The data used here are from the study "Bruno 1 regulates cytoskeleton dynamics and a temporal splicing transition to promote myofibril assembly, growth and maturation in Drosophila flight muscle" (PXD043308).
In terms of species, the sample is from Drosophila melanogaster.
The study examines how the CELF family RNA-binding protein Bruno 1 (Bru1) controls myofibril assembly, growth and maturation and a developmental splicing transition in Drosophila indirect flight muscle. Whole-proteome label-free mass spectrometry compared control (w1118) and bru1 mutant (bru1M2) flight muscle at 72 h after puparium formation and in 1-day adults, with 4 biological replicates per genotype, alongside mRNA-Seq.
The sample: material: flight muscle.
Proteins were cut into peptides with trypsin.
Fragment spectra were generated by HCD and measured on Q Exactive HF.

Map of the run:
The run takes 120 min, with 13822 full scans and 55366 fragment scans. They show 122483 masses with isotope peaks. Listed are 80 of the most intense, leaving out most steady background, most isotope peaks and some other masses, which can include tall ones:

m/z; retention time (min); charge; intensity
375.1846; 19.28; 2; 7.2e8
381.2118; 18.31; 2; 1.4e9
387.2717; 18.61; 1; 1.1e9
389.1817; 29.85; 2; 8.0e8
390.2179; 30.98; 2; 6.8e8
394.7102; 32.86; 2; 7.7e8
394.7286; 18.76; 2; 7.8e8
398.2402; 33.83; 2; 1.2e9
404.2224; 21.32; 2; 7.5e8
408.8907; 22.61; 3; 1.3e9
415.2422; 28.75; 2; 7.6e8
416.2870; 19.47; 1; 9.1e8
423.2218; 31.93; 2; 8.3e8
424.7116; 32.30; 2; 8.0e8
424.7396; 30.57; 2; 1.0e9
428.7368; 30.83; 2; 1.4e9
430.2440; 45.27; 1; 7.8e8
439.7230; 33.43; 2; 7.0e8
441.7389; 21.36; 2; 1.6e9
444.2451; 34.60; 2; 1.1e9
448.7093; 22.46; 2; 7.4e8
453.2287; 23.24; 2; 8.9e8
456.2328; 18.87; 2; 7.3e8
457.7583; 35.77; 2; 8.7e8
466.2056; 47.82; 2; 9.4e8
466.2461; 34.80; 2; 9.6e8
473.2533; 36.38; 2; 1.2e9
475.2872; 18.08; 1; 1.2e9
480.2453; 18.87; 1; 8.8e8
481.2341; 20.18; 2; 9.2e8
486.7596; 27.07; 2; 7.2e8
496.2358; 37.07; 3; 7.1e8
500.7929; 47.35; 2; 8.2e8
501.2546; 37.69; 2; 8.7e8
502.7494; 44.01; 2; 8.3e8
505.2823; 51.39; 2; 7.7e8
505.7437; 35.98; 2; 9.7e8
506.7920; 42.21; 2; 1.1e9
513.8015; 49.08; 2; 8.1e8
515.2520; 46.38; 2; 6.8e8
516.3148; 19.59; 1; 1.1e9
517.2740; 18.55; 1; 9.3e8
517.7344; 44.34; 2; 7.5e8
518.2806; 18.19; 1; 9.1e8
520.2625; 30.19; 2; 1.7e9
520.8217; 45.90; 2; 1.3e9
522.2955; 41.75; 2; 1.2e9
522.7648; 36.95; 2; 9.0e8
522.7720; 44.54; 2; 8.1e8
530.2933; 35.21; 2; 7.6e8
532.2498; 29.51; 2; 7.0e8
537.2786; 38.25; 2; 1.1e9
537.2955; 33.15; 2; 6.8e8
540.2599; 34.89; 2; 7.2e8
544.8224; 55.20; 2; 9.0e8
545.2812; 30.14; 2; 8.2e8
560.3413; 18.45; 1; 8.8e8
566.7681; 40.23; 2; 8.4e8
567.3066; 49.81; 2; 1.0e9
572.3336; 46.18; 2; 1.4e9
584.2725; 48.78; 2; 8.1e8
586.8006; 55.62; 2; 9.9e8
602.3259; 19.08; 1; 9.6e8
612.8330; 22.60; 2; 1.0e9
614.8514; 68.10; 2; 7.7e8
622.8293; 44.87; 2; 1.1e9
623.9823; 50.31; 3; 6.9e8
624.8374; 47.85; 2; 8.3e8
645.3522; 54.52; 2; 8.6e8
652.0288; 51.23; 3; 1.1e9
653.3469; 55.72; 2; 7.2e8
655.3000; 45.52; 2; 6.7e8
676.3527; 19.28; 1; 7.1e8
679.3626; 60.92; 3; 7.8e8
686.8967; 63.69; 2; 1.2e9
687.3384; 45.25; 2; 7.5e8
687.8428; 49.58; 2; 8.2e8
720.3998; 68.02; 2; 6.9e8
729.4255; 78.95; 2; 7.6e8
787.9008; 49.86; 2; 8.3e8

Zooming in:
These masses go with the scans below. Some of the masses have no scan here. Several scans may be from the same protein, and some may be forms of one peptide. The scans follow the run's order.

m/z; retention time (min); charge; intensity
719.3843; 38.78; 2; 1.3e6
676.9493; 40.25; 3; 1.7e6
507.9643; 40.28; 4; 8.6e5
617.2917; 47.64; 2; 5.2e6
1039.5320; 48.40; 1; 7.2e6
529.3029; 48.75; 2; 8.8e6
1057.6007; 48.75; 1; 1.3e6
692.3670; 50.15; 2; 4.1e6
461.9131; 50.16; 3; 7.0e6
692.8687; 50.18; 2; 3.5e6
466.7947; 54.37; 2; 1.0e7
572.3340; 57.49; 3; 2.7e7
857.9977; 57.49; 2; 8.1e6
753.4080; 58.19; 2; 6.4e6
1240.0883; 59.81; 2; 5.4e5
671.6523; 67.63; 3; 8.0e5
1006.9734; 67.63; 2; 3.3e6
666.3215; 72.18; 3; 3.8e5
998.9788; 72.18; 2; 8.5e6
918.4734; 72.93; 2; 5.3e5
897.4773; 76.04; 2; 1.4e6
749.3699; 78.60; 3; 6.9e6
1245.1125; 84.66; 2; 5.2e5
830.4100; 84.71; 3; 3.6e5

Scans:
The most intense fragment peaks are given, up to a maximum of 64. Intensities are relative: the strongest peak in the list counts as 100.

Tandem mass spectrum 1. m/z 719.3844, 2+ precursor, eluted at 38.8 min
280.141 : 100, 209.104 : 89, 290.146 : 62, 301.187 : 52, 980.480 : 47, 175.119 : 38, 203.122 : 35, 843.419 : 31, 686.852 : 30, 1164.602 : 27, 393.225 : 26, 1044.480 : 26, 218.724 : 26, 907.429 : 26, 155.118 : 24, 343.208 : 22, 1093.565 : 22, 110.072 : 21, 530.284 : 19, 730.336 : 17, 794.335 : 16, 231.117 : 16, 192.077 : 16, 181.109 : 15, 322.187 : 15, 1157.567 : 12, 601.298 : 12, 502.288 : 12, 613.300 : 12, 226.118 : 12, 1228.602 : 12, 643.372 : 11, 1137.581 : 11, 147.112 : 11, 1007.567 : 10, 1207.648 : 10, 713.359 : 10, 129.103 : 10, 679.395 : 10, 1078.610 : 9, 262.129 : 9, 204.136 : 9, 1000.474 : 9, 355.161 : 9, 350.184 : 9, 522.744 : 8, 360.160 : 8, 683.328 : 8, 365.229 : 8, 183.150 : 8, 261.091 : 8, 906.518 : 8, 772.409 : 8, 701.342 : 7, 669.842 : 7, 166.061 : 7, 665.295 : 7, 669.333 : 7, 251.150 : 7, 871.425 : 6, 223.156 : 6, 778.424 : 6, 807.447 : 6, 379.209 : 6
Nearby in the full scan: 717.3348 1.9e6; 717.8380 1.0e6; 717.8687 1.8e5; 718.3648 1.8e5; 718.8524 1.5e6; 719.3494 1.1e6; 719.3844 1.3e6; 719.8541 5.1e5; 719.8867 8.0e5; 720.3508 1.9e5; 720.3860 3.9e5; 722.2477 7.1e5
Fragment ions:
110.072,immonium H
129.103,y1-H2O
147.112,y1
203.122,a2
204.136,y2
231.117,b2
301.187,y3
360.160,b3
379.209,internal QHL
613.300,b6-H2O
669.842,y12++
679.395,y6
807.447,y7
906.518,y8
1007.567,y9
1078.610,y10
1137.581,b10
1207.648,y11
Proposed peptides:
1) VMEATVQHLQPGK: strong
From: Protein borderless (bdl, Q9U4G1)
Probable co-eluting peptide: AHALHIELM[Oxidation]DDR [z=2] - y1 175.119, b2 209.104, b3 280.141, y2 290.146, b4 393.225, b5 530.284, b6 643.372, y5 665.295, b7 772.409, y6 794.335, y8 1044.480, y9 1157.567, y10 1228.602

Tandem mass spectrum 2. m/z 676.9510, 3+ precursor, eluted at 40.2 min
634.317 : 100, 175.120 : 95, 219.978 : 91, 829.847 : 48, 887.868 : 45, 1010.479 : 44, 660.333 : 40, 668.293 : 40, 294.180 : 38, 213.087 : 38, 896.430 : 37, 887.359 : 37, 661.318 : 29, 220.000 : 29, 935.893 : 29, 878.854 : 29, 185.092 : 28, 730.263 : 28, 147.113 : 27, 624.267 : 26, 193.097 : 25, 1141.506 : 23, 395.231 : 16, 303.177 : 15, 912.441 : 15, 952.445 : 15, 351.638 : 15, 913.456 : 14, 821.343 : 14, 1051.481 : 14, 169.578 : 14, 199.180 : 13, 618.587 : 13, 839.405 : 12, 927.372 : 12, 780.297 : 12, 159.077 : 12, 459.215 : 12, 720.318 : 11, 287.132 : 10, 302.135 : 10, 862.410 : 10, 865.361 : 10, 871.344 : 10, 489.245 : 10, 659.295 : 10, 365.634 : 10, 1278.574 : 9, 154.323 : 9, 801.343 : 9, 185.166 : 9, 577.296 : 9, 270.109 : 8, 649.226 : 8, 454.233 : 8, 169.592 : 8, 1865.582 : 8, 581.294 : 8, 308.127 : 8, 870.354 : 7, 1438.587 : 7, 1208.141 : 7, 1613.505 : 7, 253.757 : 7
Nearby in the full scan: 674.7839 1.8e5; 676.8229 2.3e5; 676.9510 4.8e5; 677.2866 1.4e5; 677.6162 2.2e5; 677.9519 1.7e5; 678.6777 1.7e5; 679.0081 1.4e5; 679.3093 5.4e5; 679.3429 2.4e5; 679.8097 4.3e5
Fragment ions:
147.113,y1
159.077,b2
270.109,internal PDG
294.180,y2
308.127,internal YGS
395.231,y3
730.263,internal PDGYC[Carbamidomethyl]H
801.343,y13++
821.343,y14-NH3++
829.847,y14++
839.405,y7
878.854,y15-NH3++
887.359,y15++
887.868,y15++ isotope
896.430,y8
927.372,y16-NH3++
935.893,y16++
1010.479,y9
1141.506,y10
1278.574,y11
1438.587,y12
Proposed peptides:
1) GTPDGYC[Carbamidomethyl]HMNGYGSHTFK: very strong
From: Catalase (Cat, P17336)

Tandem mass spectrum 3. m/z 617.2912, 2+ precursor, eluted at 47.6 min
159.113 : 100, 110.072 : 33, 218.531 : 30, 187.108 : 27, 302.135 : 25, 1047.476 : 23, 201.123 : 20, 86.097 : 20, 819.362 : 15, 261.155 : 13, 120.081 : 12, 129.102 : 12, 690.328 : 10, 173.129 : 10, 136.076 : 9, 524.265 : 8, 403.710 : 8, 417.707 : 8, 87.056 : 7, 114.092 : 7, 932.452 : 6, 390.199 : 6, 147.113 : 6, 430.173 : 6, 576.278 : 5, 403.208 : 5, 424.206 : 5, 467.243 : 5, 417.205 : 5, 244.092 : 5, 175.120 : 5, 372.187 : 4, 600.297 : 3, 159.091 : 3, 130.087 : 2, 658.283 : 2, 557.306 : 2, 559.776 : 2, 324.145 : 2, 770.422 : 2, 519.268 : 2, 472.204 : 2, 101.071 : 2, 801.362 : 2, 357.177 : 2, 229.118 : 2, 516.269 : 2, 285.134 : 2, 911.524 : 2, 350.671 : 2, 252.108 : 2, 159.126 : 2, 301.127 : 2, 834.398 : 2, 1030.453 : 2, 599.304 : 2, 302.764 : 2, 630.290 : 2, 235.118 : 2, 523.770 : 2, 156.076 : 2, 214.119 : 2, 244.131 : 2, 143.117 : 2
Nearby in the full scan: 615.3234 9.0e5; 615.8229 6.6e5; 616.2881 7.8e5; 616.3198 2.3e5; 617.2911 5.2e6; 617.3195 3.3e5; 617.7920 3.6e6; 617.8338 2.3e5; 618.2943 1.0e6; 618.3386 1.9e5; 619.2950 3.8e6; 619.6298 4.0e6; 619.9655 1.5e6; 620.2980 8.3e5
Fragment ions:
86.097,immonium L/I
87.056,immonium N
129.102,y1-H2O
130.087,y1-NH3
147.113,y1
159.091,immonium W
159.113,a2
187.108,b2
201.123,internal DI-CO
229.118,internal DI
244.092,internal EN
244.131,y2-NH3
261.155,y2
301.127,internal NW
302.135,b3
357.177,internal IEN
372.187,y3-H2O
390.199,y3
430.173,internal ENW
472.204,internal DIEN
576.278,y4
819.362,y6
932.452,y7
1030.453,y8-NH3
1047.476,y8
Proposed peptides:
1) SVDIENWENK: very strong
From: Cytochrome c oxidase assembly protein COX16 homolog, mitochondrial (Q29QH7)

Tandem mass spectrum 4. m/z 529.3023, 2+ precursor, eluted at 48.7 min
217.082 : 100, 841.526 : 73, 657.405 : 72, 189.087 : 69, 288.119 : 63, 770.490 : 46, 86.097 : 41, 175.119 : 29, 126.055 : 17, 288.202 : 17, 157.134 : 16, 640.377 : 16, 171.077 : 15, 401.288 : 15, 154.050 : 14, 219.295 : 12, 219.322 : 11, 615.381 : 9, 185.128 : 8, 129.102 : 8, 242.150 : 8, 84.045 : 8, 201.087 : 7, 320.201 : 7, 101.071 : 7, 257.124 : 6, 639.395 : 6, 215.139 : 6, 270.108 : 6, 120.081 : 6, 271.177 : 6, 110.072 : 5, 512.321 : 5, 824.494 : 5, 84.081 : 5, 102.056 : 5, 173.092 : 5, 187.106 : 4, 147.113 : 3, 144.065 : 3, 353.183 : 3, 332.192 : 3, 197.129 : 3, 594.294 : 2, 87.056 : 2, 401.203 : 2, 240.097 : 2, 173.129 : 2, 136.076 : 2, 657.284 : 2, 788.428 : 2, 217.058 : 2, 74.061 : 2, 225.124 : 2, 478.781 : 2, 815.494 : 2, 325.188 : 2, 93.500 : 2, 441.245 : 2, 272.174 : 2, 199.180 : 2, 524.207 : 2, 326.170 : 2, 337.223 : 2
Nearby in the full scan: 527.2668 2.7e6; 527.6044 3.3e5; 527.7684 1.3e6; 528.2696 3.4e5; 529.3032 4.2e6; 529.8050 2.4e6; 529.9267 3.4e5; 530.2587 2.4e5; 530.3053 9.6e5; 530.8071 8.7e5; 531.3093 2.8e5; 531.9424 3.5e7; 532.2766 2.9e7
Fragment ions:
84.045,immonium E-H2O
86.097,immonium L/I
101.071,immonium Q
102.056,immonium E
157.134,internal AL-CO
173.092,internal EA-CO
175.119,y1
185.128,internal AL
189.087,a2
201.087,internal EA
217.082,b2
242.150,internal LQ
257.124,internal QQ
270.108,b3-H2O
271.177,y2-NH3
288.119,b3
288.202,y2
401.203,b4
401.288,y3
441.245,internal ALQQ
512.321,y4-NH3
640.377,y5-NH3
657.405,y5
770.490,y6
824.494,y7-NH3
841.526,y7
Proposed peptides:
1) SEALQQILR: very strong
From: UDP-glucuronosyltransferase (CG17323-RA, D6W4K8)

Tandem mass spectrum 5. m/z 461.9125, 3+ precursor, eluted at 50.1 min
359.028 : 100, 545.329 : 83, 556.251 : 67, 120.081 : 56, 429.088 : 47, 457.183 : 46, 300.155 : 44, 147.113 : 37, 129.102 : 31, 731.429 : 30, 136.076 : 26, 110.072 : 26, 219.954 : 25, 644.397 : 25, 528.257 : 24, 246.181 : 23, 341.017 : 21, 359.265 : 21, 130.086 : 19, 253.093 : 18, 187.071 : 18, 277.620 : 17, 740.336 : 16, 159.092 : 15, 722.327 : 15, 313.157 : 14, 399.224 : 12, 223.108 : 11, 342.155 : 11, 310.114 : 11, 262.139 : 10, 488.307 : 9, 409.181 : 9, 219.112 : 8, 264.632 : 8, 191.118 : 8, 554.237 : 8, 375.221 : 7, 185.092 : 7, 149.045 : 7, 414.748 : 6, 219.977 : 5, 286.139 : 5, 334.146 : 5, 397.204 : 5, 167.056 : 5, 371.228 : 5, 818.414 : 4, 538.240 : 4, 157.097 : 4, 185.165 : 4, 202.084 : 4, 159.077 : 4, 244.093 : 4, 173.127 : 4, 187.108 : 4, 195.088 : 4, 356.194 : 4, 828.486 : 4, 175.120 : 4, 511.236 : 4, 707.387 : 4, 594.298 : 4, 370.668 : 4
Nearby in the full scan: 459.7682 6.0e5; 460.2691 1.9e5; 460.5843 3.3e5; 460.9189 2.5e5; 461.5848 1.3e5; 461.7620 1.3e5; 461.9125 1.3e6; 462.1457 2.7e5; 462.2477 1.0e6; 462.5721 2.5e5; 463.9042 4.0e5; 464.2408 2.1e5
Fragment ions:
110.072,immonium H
120.081,immonium F
129.102,y1-H2O
130.086,y1-NH3
147.113,y1
157.097,internal VG
159.077,internal GE-CO
185.092,internal PS
187.071,internal GE
187.108,internal SV
195.088,internal GH
246.181,y2
253.093,internal HD
286.139,internal VGE
300.155,internal GEL
310.114,internal GHD
342.155,b3
359.265,y3
370.668,b7++
399.224,internal VGEL
409.181,internal GHDV
414.748,y8++
457.183,b4
488.307,y4
528.257,a5
538.240,b5-H2O
545.329,y5
556.251,b5
644.397,y6
722.327,b7-H2O
731.429,y7
740.336,b7
828.486,y8
Proposed peptides:
1) FGHDVPSVGELVK: very strong
From: UDP-glucuronosyltransferase (CG17323-RA, D6W4K8)

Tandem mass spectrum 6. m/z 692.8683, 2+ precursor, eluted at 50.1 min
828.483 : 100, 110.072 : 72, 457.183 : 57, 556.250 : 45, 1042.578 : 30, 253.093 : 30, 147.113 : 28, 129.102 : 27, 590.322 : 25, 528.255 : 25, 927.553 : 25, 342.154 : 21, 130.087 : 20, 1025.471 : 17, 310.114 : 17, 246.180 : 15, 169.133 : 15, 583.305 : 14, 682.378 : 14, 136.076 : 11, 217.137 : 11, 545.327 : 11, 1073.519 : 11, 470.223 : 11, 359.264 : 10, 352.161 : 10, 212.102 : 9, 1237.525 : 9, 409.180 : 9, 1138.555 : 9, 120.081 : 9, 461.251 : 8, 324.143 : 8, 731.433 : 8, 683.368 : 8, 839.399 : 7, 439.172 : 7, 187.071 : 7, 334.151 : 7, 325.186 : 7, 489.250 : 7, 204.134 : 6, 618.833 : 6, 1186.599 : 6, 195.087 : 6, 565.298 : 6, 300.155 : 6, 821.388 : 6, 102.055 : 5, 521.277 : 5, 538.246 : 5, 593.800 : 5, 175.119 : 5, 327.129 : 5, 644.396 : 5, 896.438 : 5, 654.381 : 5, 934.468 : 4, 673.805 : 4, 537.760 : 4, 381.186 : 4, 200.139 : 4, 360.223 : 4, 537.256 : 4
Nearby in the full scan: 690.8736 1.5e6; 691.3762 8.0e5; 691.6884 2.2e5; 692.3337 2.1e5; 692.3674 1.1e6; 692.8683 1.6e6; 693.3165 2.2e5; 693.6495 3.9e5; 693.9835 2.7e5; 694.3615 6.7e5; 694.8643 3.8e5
Fragment ions:
102.055,immonium E
110.072,immonium H
120.081,immonium F
129.102,y1-H2O
130.087,y1-NH3
147.113,y1
187.071,internal GE
195.087,internal GH
246.180,y2
253.093,internal HD
300.155,internal GEL
310.114,internal GHD
324.143,b3-H2O
342.154,b3
352.161,internal HDV
359.264,y3
409.180,internal GHDV
439.172,b4-H2O
457.183,b4
470.223,internal PSVGE
528.255,a5
538.246,b5-H2O
545.327,y5
556.250,b5
583.305,internal PSVGEL
590.322,y11++
618.833,y12++
644.396,y6
683.368,prec-H2O++
731.433,y7
821.388,b8-H2O
828.483,y8
839.399,b8
896.438,b9
927.553,y9
1025.471,b10
1042.578,y10
1138.555,b11
Proposed peptides:
1) FGHDVPSVGELVK selected as M+1: very strong
From: UDP-glucuronosyltransferase (CG17323-RA, D6W4K8)

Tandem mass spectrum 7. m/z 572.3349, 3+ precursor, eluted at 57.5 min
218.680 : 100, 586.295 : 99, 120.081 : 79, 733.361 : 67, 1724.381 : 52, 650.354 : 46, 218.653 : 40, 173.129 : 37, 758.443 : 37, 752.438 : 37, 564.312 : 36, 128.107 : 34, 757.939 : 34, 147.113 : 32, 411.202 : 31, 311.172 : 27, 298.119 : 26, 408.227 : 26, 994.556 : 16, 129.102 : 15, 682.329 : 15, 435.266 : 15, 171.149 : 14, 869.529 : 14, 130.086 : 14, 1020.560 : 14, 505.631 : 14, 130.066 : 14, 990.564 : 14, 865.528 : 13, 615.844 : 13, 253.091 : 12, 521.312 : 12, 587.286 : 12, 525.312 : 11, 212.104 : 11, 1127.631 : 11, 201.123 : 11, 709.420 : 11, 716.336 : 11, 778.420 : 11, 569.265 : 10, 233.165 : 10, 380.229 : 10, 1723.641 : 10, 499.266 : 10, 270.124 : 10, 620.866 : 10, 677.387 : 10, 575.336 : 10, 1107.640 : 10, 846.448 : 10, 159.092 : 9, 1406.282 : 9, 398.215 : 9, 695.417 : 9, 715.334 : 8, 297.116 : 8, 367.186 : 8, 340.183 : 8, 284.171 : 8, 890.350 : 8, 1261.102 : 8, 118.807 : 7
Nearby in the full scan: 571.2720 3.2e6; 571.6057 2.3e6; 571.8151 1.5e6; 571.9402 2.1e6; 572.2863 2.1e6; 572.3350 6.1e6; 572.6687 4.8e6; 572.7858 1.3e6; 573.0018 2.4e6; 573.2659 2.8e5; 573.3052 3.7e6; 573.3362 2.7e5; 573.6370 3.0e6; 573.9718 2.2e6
Fragment ions:
129.102,y1-H2O
130.086,y1-NH3
147.113,y1
173.129,a2
201.123,b2
525.312,y4
695.417,y6
709.420,y13++
752.438,y7
757.939,y14++
758.443,y14++ isotope
865.528,y8
994.556,y9
1020.560,b10
1107.640,y10
Proposed peptides:
1) VTPPNVIELGGIHIQK: very strong
From: UDP-glucuronosyltransferase (CG17323-RA, D6W4K8)

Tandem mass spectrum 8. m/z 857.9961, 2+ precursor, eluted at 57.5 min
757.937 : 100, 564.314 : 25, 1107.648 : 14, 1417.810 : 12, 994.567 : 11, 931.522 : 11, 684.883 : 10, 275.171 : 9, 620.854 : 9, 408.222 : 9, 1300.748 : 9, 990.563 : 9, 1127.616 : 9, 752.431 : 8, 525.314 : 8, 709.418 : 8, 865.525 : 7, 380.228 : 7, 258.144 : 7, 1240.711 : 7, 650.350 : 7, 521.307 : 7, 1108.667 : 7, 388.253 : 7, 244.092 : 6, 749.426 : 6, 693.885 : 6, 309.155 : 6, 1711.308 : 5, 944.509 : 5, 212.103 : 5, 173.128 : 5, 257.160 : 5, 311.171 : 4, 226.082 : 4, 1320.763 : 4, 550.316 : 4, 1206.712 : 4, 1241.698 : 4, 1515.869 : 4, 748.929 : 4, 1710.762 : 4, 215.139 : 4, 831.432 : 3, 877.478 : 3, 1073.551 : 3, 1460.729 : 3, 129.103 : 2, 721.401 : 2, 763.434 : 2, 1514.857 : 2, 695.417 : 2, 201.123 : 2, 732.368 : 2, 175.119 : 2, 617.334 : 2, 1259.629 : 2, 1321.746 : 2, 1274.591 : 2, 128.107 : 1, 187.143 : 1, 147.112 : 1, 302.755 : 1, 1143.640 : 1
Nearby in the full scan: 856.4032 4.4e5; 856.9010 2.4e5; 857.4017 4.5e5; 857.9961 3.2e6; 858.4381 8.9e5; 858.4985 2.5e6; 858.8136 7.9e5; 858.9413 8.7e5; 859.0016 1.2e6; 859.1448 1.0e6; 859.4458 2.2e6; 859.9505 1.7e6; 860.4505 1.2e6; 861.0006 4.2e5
Same neutral mass as scan 7, in a different charge state and at about the same time. The peaks in common include scan 7's y4, y6, y7, y8, y9, y10, y13++ and y14++.
Fragment ions:
129.103,y1-H2O
147.112,y1
173.128,a2
201.123,b2
212.103,internal PN
257.160,y2-H2O
258.144,y2-NH3
275.171,y2
309.155,internal PPN
311.171,internal PNV
388.253,y3
408.222,internal PPNV
521.307,internal PPNVI
525.314,y4
650.350,internal PPNVIE
695.417,y6
709.418,y13++
748.929,y14-H2O++
749.426,y14-NH3++
752.431,y7
757.937,y14++
865.525,y8
994.567,y9
1107.648,y10
1206.712,y11
1320.763,y12
1417.810,y13
1514.857,y14
Proposed peptides:
1) VTPPNVIELGGIHIQK: very strong
From: UDP-glucuronosyltransferase (CG17323-RA, D6W4K8)
Probable co-eluting peptide: AAIGGSWELVDSQGAVR [z=2] - y1 175.119, y6 617.334, y8 831.432, y9 944.509, y10 1073.551, y11 1259.629

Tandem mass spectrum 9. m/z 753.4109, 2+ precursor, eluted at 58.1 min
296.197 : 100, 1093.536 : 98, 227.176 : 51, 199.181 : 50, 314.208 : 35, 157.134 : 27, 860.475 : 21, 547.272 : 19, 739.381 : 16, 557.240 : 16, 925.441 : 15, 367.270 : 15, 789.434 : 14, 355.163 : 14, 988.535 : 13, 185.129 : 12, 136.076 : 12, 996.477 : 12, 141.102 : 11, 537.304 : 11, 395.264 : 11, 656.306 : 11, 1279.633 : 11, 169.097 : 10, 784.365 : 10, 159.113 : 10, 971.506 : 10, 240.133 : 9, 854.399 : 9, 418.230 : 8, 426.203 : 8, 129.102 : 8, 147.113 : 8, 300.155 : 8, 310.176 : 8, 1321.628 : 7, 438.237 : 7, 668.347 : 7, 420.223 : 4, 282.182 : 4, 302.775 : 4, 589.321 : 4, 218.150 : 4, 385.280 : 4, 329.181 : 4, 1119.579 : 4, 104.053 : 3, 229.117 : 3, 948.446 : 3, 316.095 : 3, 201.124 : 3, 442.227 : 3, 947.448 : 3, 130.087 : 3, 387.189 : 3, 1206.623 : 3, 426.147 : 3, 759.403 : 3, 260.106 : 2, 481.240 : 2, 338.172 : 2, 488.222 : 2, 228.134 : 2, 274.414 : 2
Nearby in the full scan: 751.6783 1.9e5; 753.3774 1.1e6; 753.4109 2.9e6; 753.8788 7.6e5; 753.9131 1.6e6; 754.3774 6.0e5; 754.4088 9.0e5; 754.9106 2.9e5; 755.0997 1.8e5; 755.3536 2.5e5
Fragment ions:
104.053,immonium M
129.102,y1-H2O
130.087,y1-NH3
136.076,immonium Y
141.102,internal PA-CO
147.113,y1
169.097,internal PA
199.181,a2
201.124,internal LS
227.176,b2
228.134,internal VQ
240.133,internal PAA
296.197,b3-H2O
310.176,y2
314.208,b3
355.163,internal PAAD
395.264,b4-H2O
420.223,y3-H2O
438.237,y3
537.304,y4
547.272,y10++
557.240,internal PAADAM
668.347,y5
739.381,y6
854.399,y7
925.441,y8
996.477,y9
1093.536,y10
1279.633,y12
Proposed peptides:
1) LLSVPAADAMVQYK: strong
From: UDP-glucuronosyltransferase (CG17323-RA, D6W4K8)

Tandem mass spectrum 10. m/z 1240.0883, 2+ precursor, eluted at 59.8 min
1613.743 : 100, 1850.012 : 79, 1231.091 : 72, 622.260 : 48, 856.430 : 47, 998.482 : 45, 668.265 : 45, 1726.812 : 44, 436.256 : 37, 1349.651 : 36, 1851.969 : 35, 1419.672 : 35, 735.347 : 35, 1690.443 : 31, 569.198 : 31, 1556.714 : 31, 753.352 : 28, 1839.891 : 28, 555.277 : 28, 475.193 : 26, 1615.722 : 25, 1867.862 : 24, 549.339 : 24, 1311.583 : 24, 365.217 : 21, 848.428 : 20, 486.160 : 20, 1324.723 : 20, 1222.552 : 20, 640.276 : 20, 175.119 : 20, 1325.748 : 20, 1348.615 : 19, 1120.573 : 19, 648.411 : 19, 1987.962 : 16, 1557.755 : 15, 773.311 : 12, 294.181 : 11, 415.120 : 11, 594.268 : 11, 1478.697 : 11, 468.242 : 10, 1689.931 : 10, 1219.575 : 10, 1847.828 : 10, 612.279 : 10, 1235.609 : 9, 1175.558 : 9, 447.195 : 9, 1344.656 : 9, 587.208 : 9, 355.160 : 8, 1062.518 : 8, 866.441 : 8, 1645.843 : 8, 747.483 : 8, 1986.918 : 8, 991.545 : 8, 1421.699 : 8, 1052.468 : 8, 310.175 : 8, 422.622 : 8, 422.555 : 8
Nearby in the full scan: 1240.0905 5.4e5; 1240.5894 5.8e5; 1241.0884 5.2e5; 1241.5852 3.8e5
Fragment ions:
175.119,y1
475.193,b4-H2O
612.279,a5
622.260,b5-H2O
640.276,b5
735.347,b6-H2O
753.352,b6
848.428,b7-H2O
856.430,y6
866.441,b7
1062.518,y17++
1175.558,y19++
1219.575,y9
1231.091,prec-H2O++
1348.615,y10
1556.714,y12
1613.743,y13
1726.812,y14
1839.891,y15
Proposed peptides:
1) EPEHFLIGHAETFDNYYQLR: very strong
From: Protein borderless (bdl, Q9U4G1)

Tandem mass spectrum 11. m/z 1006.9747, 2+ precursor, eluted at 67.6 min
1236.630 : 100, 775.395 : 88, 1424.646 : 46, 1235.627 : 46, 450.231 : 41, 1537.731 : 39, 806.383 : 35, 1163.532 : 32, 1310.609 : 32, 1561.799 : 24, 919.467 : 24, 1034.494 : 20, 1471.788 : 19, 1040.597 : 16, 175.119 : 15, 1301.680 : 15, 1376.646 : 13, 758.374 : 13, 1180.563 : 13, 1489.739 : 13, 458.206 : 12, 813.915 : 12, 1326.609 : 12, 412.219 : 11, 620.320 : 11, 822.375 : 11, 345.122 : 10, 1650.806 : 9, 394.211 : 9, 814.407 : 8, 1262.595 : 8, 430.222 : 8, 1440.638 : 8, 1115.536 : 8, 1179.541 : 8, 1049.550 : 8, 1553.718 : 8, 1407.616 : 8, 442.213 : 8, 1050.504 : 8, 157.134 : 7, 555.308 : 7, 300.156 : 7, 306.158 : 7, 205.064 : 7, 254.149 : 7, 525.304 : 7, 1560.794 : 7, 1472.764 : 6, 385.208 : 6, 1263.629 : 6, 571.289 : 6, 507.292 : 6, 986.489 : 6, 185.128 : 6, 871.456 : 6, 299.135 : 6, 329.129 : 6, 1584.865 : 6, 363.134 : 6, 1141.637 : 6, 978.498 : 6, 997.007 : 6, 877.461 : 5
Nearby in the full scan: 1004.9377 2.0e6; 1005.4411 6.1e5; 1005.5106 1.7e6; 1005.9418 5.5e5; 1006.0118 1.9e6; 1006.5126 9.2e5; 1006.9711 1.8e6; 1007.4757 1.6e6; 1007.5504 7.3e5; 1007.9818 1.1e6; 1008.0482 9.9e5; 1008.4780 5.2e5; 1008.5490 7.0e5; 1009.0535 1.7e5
Fragment ions:
175.119,y1
205.064,b2
299.135,b4-CH4SO
300.156,internal IGE
306.158,y2
345.122,b4-H2O
363.134,b4
412.219,b5-CH4SO
458.206,b5-H2O
525.304,b6-CH4SO
571.289,b6-H2O
620.320,y5
806.383,y7
919.467,y8
1034.494,y9
1163.532,y10
1310.609,y11
1407.616,y12-NH3
1424.646,y12
1537.731,y13
1650.806,y14
Proposed peptides:
1) GM[Oxidation]GTILNFEDIGENTVMR: very strong
From: UDP-glucuronosyltransferase (CG17323-RA, D6W4K8)
Probable co-eluting peptide: LGSTAIGIC[Carbamidomethyl]TPEGVVLAVEK [z=2] - y10 1040.597, y12 1301.680, y14 1471.788, y15 1584.865

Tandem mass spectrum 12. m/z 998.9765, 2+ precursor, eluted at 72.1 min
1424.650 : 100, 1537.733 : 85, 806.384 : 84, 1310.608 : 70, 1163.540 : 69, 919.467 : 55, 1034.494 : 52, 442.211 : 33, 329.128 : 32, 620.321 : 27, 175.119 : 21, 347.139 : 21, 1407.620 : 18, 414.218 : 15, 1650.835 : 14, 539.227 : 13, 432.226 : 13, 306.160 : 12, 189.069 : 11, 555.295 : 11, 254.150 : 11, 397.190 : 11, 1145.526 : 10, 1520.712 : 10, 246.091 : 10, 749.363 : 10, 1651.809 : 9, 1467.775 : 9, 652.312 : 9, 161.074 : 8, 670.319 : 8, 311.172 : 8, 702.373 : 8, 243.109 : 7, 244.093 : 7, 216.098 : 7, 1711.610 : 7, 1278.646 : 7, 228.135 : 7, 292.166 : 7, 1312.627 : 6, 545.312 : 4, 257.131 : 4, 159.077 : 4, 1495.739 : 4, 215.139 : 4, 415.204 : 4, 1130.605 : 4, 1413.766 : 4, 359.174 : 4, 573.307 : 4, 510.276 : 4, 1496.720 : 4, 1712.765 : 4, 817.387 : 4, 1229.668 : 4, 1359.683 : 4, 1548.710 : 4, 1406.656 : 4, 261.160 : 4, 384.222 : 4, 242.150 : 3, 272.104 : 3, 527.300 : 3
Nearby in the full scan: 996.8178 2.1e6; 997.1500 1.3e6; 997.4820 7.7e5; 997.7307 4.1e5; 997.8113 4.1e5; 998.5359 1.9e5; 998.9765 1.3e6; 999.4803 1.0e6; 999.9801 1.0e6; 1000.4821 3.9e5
Relative to scan 11, this peptide measures about 16.00 Da lighter. Recurring here: scan 11's y5, y7, y8, y9, y10, y11, y12 and y13. Shifted by that mass: that scan's b2 to 189.069, b4 to 347.139.
Fragment ions:
159.077,internal GT
161.074,a2
175.119,y1
189.069,b2
215.139,internal TI
216.098,internal NT
228.135,internal LN
244.093,internal EN
246.091,b3
306.160,y2
329.128,b4-H2O
347.139,b4
442.211,b5-H2O
545.312,a6
555.295,b6-H2O
573.307,b6
620.321,y5
670.319,b7-NH3
749.363,y6
806.384,y7
817.387,b8-NH3
919.467,y8
1034.494,y9
1145.526,y10-H2O
1163.540,y10
1310.608,y11
1407.620,y12-NH3
1424.650,y12
1520.712,y13-NH3
1537.733,y13
Proposed peptides:
1) GMGTILNFEDIGENTVMR: very strong
From: UDP-glucuronosyltransferase (CG17323-RA, D6W4K8)

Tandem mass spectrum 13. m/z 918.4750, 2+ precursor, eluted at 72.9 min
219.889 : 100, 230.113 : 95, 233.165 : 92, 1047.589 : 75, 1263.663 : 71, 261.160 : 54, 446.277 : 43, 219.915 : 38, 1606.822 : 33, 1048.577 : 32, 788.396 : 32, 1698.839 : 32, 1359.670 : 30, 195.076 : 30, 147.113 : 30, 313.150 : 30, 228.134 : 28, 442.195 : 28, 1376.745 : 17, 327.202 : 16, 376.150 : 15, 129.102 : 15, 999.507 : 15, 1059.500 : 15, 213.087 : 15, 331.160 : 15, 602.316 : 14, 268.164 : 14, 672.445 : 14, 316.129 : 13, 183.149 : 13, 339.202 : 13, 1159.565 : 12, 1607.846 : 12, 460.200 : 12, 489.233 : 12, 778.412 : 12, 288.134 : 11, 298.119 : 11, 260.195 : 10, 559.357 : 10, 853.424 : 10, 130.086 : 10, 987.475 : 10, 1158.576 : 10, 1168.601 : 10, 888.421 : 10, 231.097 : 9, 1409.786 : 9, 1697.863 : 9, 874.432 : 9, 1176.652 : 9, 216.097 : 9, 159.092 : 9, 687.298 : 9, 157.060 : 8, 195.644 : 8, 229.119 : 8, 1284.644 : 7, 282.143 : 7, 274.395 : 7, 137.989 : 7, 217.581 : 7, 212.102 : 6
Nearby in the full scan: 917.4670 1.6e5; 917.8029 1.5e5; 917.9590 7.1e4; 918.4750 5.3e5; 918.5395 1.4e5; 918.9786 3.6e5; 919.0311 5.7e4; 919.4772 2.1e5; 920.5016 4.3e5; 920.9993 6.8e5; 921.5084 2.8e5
Fragment ions:
129.102,y1-H2O
130.086,y1-NH3
147.113,y1
159.092,immonium W
212.102,b2-H2O
213.087,b2-NH3
230.113,b2
260.195,y2
313.150,b3-H2O
331.160,b3
376.150,internal PYD
442.195,b4-H2O
446.277,y3
460.200,b4
489.233,internal PYDL
559.357,y4
602.316,internal PYDLL
672.445,y5
788.396,internal PYDLLW
1047.589,y8
1176.652,y9
1263.663,y10
1376.745,y11
1606.822,y13
Proposed peptides:
1) TQTELSEPYDLLWLK: very strong
From: LD38503p (Dmel\CG4942, Q9VST8)

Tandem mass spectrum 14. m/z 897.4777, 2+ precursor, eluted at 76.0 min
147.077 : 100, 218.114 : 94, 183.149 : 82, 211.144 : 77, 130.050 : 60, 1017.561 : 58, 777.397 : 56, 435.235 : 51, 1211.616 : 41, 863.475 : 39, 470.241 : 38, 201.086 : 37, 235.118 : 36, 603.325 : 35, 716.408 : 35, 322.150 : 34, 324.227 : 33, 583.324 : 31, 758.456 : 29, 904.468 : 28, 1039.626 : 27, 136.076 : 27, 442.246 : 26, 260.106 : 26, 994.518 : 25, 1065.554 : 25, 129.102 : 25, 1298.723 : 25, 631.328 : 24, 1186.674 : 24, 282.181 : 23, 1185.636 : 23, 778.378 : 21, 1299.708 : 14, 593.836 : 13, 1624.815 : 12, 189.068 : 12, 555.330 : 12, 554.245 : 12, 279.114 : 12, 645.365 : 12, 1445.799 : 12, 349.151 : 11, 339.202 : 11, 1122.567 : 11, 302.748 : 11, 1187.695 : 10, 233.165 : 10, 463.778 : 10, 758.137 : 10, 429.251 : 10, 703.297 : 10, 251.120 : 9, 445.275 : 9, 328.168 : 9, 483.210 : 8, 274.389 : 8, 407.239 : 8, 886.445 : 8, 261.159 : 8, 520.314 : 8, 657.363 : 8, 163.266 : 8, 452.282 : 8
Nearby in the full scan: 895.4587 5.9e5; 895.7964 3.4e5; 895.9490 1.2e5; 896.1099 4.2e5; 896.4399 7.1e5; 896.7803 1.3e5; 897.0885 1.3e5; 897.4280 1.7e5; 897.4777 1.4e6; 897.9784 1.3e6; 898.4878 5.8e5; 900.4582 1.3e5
Fragment ions:
130.050,y1-NH3
147.077,y1
183.149,internal PL-CO
189.068,b2
201.086,y2-NH3
211.144,internal PL
218.114,y2
233.165,internal LF-CO
251.120,internal FM-CO
260.106,b3
261.159,internal LF
279.114,internal FM
282.181,internal APL
322.150,internal PSH
324.227,internal PLI
339.202,internal GAPL
349.151,y3
429.251,internal PALF
435.235,internal IPSH
442.246,a5
470.241,b5
555.330,a6
583.324,b6
603.325,internal PSHIPA
631.328,internal PALFMA
645.365,internal PLIPSH
777.397,y7
886.445,b9-H2O
904.468,b9
1017.561,b10
1185.636,b12
1211.616,y11
1298.723,b13
1445.799,b14
Proposed peptides:
1) MGAPLIPSHIPALFMAQ: very strong
From: UDP-glucuronosyltransferase (CG17323-RA, D6W4K8)

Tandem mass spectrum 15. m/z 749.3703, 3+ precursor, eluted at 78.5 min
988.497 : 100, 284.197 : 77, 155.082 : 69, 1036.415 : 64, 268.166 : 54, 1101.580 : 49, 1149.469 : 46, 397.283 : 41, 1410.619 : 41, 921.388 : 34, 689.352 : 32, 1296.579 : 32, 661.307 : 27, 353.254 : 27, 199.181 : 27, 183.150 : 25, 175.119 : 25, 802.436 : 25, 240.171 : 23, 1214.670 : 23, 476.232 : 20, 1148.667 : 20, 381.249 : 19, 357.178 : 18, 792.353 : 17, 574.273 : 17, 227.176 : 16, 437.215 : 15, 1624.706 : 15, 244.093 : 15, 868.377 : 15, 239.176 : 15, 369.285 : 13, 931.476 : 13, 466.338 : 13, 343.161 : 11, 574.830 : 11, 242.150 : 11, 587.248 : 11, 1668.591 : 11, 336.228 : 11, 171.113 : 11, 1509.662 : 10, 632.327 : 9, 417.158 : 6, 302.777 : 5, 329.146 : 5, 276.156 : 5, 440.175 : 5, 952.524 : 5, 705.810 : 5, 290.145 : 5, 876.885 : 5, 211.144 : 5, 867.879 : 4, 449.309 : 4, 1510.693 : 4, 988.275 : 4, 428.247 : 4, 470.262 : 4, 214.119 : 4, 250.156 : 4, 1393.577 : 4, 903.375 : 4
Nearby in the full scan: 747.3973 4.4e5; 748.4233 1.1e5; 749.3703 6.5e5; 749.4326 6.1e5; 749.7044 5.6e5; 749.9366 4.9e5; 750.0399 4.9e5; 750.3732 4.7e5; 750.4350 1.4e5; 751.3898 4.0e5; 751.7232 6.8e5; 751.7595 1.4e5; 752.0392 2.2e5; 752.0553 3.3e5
Fragment ions:
155.082,b2
175.119,y1
240.171,a3
250.156,b3-H2O
268.166,b3
290.145,y2
329.146,internal DVN
343.161,internal QDV
353.254,a4
357.178,internal LQD
381.249,b4
437.215,y3
470.262,internal LLQD
574.273,y4
661.307,y5
705.810,y11++
792.353,y6
867.879,y14-H2O++
868.377,y14-NH3++
876.885,y14++
903.375,y7-H2O
921.388,y7
1036.415,y8
1296.579,y10
1393.577,y11-NH3
1410.619,y11
1624.706,y13
Proposed peptides:
1) GPILLQDVNFLDEMSHFDR: very strong
From: Catalase (Cat, P17336)
Probable co-eluting peptide: GIILIGEIGGVAEEK [z=2] - b2 171.113, y2 276.156, b3 284.197, b4 397.283, y4 476.232, y6 632.327, y7 689.352, y8 802.436, y9 931.476, y10 988.497, y11 1101.580, y12 1214.670

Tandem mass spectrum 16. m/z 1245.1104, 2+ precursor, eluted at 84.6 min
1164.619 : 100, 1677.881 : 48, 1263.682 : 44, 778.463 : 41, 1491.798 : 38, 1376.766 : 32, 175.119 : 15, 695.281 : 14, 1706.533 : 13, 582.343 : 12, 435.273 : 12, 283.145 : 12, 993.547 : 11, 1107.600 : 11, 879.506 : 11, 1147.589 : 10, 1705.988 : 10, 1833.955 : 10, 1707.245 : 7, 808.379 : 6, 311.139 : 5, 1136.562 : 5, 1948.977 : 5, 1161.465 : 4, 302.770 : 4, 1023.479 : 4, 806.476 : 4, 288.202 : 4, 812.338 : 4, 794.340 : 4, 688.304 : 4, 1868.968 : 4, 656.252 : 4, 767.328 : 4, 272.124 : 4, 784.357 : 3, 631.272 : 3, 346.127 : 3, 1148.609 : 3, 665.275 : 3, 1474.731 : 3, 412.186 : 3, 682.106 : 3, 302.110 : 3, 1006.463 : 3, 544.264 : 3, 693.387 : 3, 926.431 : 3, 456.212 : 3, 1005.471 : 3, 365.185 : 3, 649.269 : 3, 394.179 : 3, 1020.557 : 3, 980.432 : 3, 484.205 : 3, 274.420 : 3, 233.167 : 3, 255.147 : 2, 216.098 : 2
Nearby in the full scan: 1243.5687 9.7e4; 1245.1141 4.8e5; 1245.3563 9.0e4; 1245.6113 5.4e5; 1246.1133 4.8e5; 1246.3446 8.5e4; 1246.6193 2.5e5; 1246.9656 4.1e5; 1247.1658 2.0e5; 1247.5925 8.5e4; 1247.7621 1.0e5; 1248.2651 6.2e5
Fragment ions:
175.119,y1
216.098,internal NT
272.124,internal DGV
283.145,a2
288.202,y2
311.139,b2
394.179,b3-H2O
412.186,b3
435.273,y3
582.343,y4
656.252,b5
778.463,y6
794.340,b7-H2O
812.338,b7
879.506,y7
980.432,b8-H2O
993.547,y8
1107.600,y9
1147.589,y10-NH3
1164.619,y10
1263.682,y11
1376.766,y12
1491.798,y13
1677.881,y14
1833.955,y16
1948.977,y17
Proposed peptides:
1) FYTEDGVWDLVGNNTPVFFIR: very strong
From: Catalase (Cat, P17336)

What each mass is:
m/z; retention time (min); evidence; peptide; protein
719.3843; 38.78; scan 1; VMEATVQHLQPGK; bdl
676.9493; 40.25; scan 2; GTPDGYC[Carbamidomethyl]HMNGYGSHTFK; Cat
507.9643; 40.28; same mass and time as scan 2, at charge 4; GTPDGYC[Carbamidomethyl]HMNGYGSHTFK; Cat
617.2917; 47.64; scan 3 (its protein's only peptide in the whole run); SVDIENWENK; Cytochrome c oxidase assembly protein COX16 homolog, mitochondrial (Q29QH7) (rests on one peptide)
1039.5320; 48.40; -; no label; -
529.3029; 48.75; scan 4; SEALQQILR; UDP-glucuronosyltransferase (D6W4K8)
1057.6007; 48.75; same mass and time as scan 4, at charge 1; SEALQQILR; UDP-glucuronosyltransferase (D6W4K8)
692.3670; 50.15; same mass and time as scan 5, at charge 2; FGHDVPSVGELVK; UDP-glucuronosyltransferase (D6W4K8)
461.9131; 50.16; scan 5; FGHDVPSVGELVK; UDP-glucuronosyltransferase (D6W4K8)
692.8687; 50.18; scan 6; FGHDVPSVGELVK selected as M+1; UDP-glucuronosyltransferase (D6W4K8)
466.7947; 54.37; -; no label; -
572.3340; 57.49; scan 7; VTPPNVIELGGIHIQK; UDP-glucuronosyltransferase (D6W4K8)
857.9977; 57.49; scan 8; VTPPNVIELGGIHIQK; UDP-glucuronosyltransferase (D6W4K8)
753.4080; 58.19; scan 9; LLSVPAADAMVQYK; UDP-glucuronosyltransferase (D6W4K8)
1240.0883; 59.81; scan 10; EPEHFLIGHAETFDNYYQLR; bdl
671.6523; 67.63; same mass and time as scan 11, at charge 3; GM[Oxidation]GTILNFEDIGENTVMR; UDP-glucuronosyltransferase (D6W4K8)
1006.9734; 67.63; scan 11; GM[Oxidation]GTILNFEDIGENTVMR; UDP-glucuronosyltransferase (D6W4K8)
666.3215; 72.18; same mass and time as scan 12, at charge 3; GMGTILNFEDIGENTVMR; UDP-glucuronosyltransferase (D6W4K8)
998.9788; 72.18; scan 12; GMGTILNFEDIGENTVMR; UDP-glucuronosyltransferase (D6W4K8)
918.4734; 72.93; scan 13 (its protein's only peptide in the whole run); TQTELSEPYDLLWLK; LD38503p (Q9VST8) (rests on one peptide)
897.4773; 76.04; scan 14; MGAPLIPSHIPALFMAQ; UDP-glucuronosyltransferase (D6W4K8)
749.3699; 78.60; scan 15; GPILLQDVNFLDEMSHFDR; Cat
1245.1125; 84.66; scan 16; FYTEDGVWDLVGNNTPVFFIR; Cat
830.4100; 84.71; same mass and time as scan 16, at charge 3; FYTEDGVWDLVGNNTPVFFIR; Cat

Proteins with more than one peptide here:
- Scans 1 and 10: 2 peptides of Protein borderless (bdl, Q9U4G1). These scans cover residues 487-499 and 592-611 of its 719 residues.
- Scans 2, 15 and 16: 3 peptides of Catalase (Cat, P17336). These scans cover residues 46-64, 134-154 and 202-219 of its 506 residues.
- Scans 4, 5, 6, 7, 8, 9, 11, 12 and 14: 6 peptides of UDP-glucuronosyltransferase (CG17323-RA, D6W4K8). These scans cover residues 134-142, 187-203, 228-254, 272-287 and 414-431 of its 530 residues.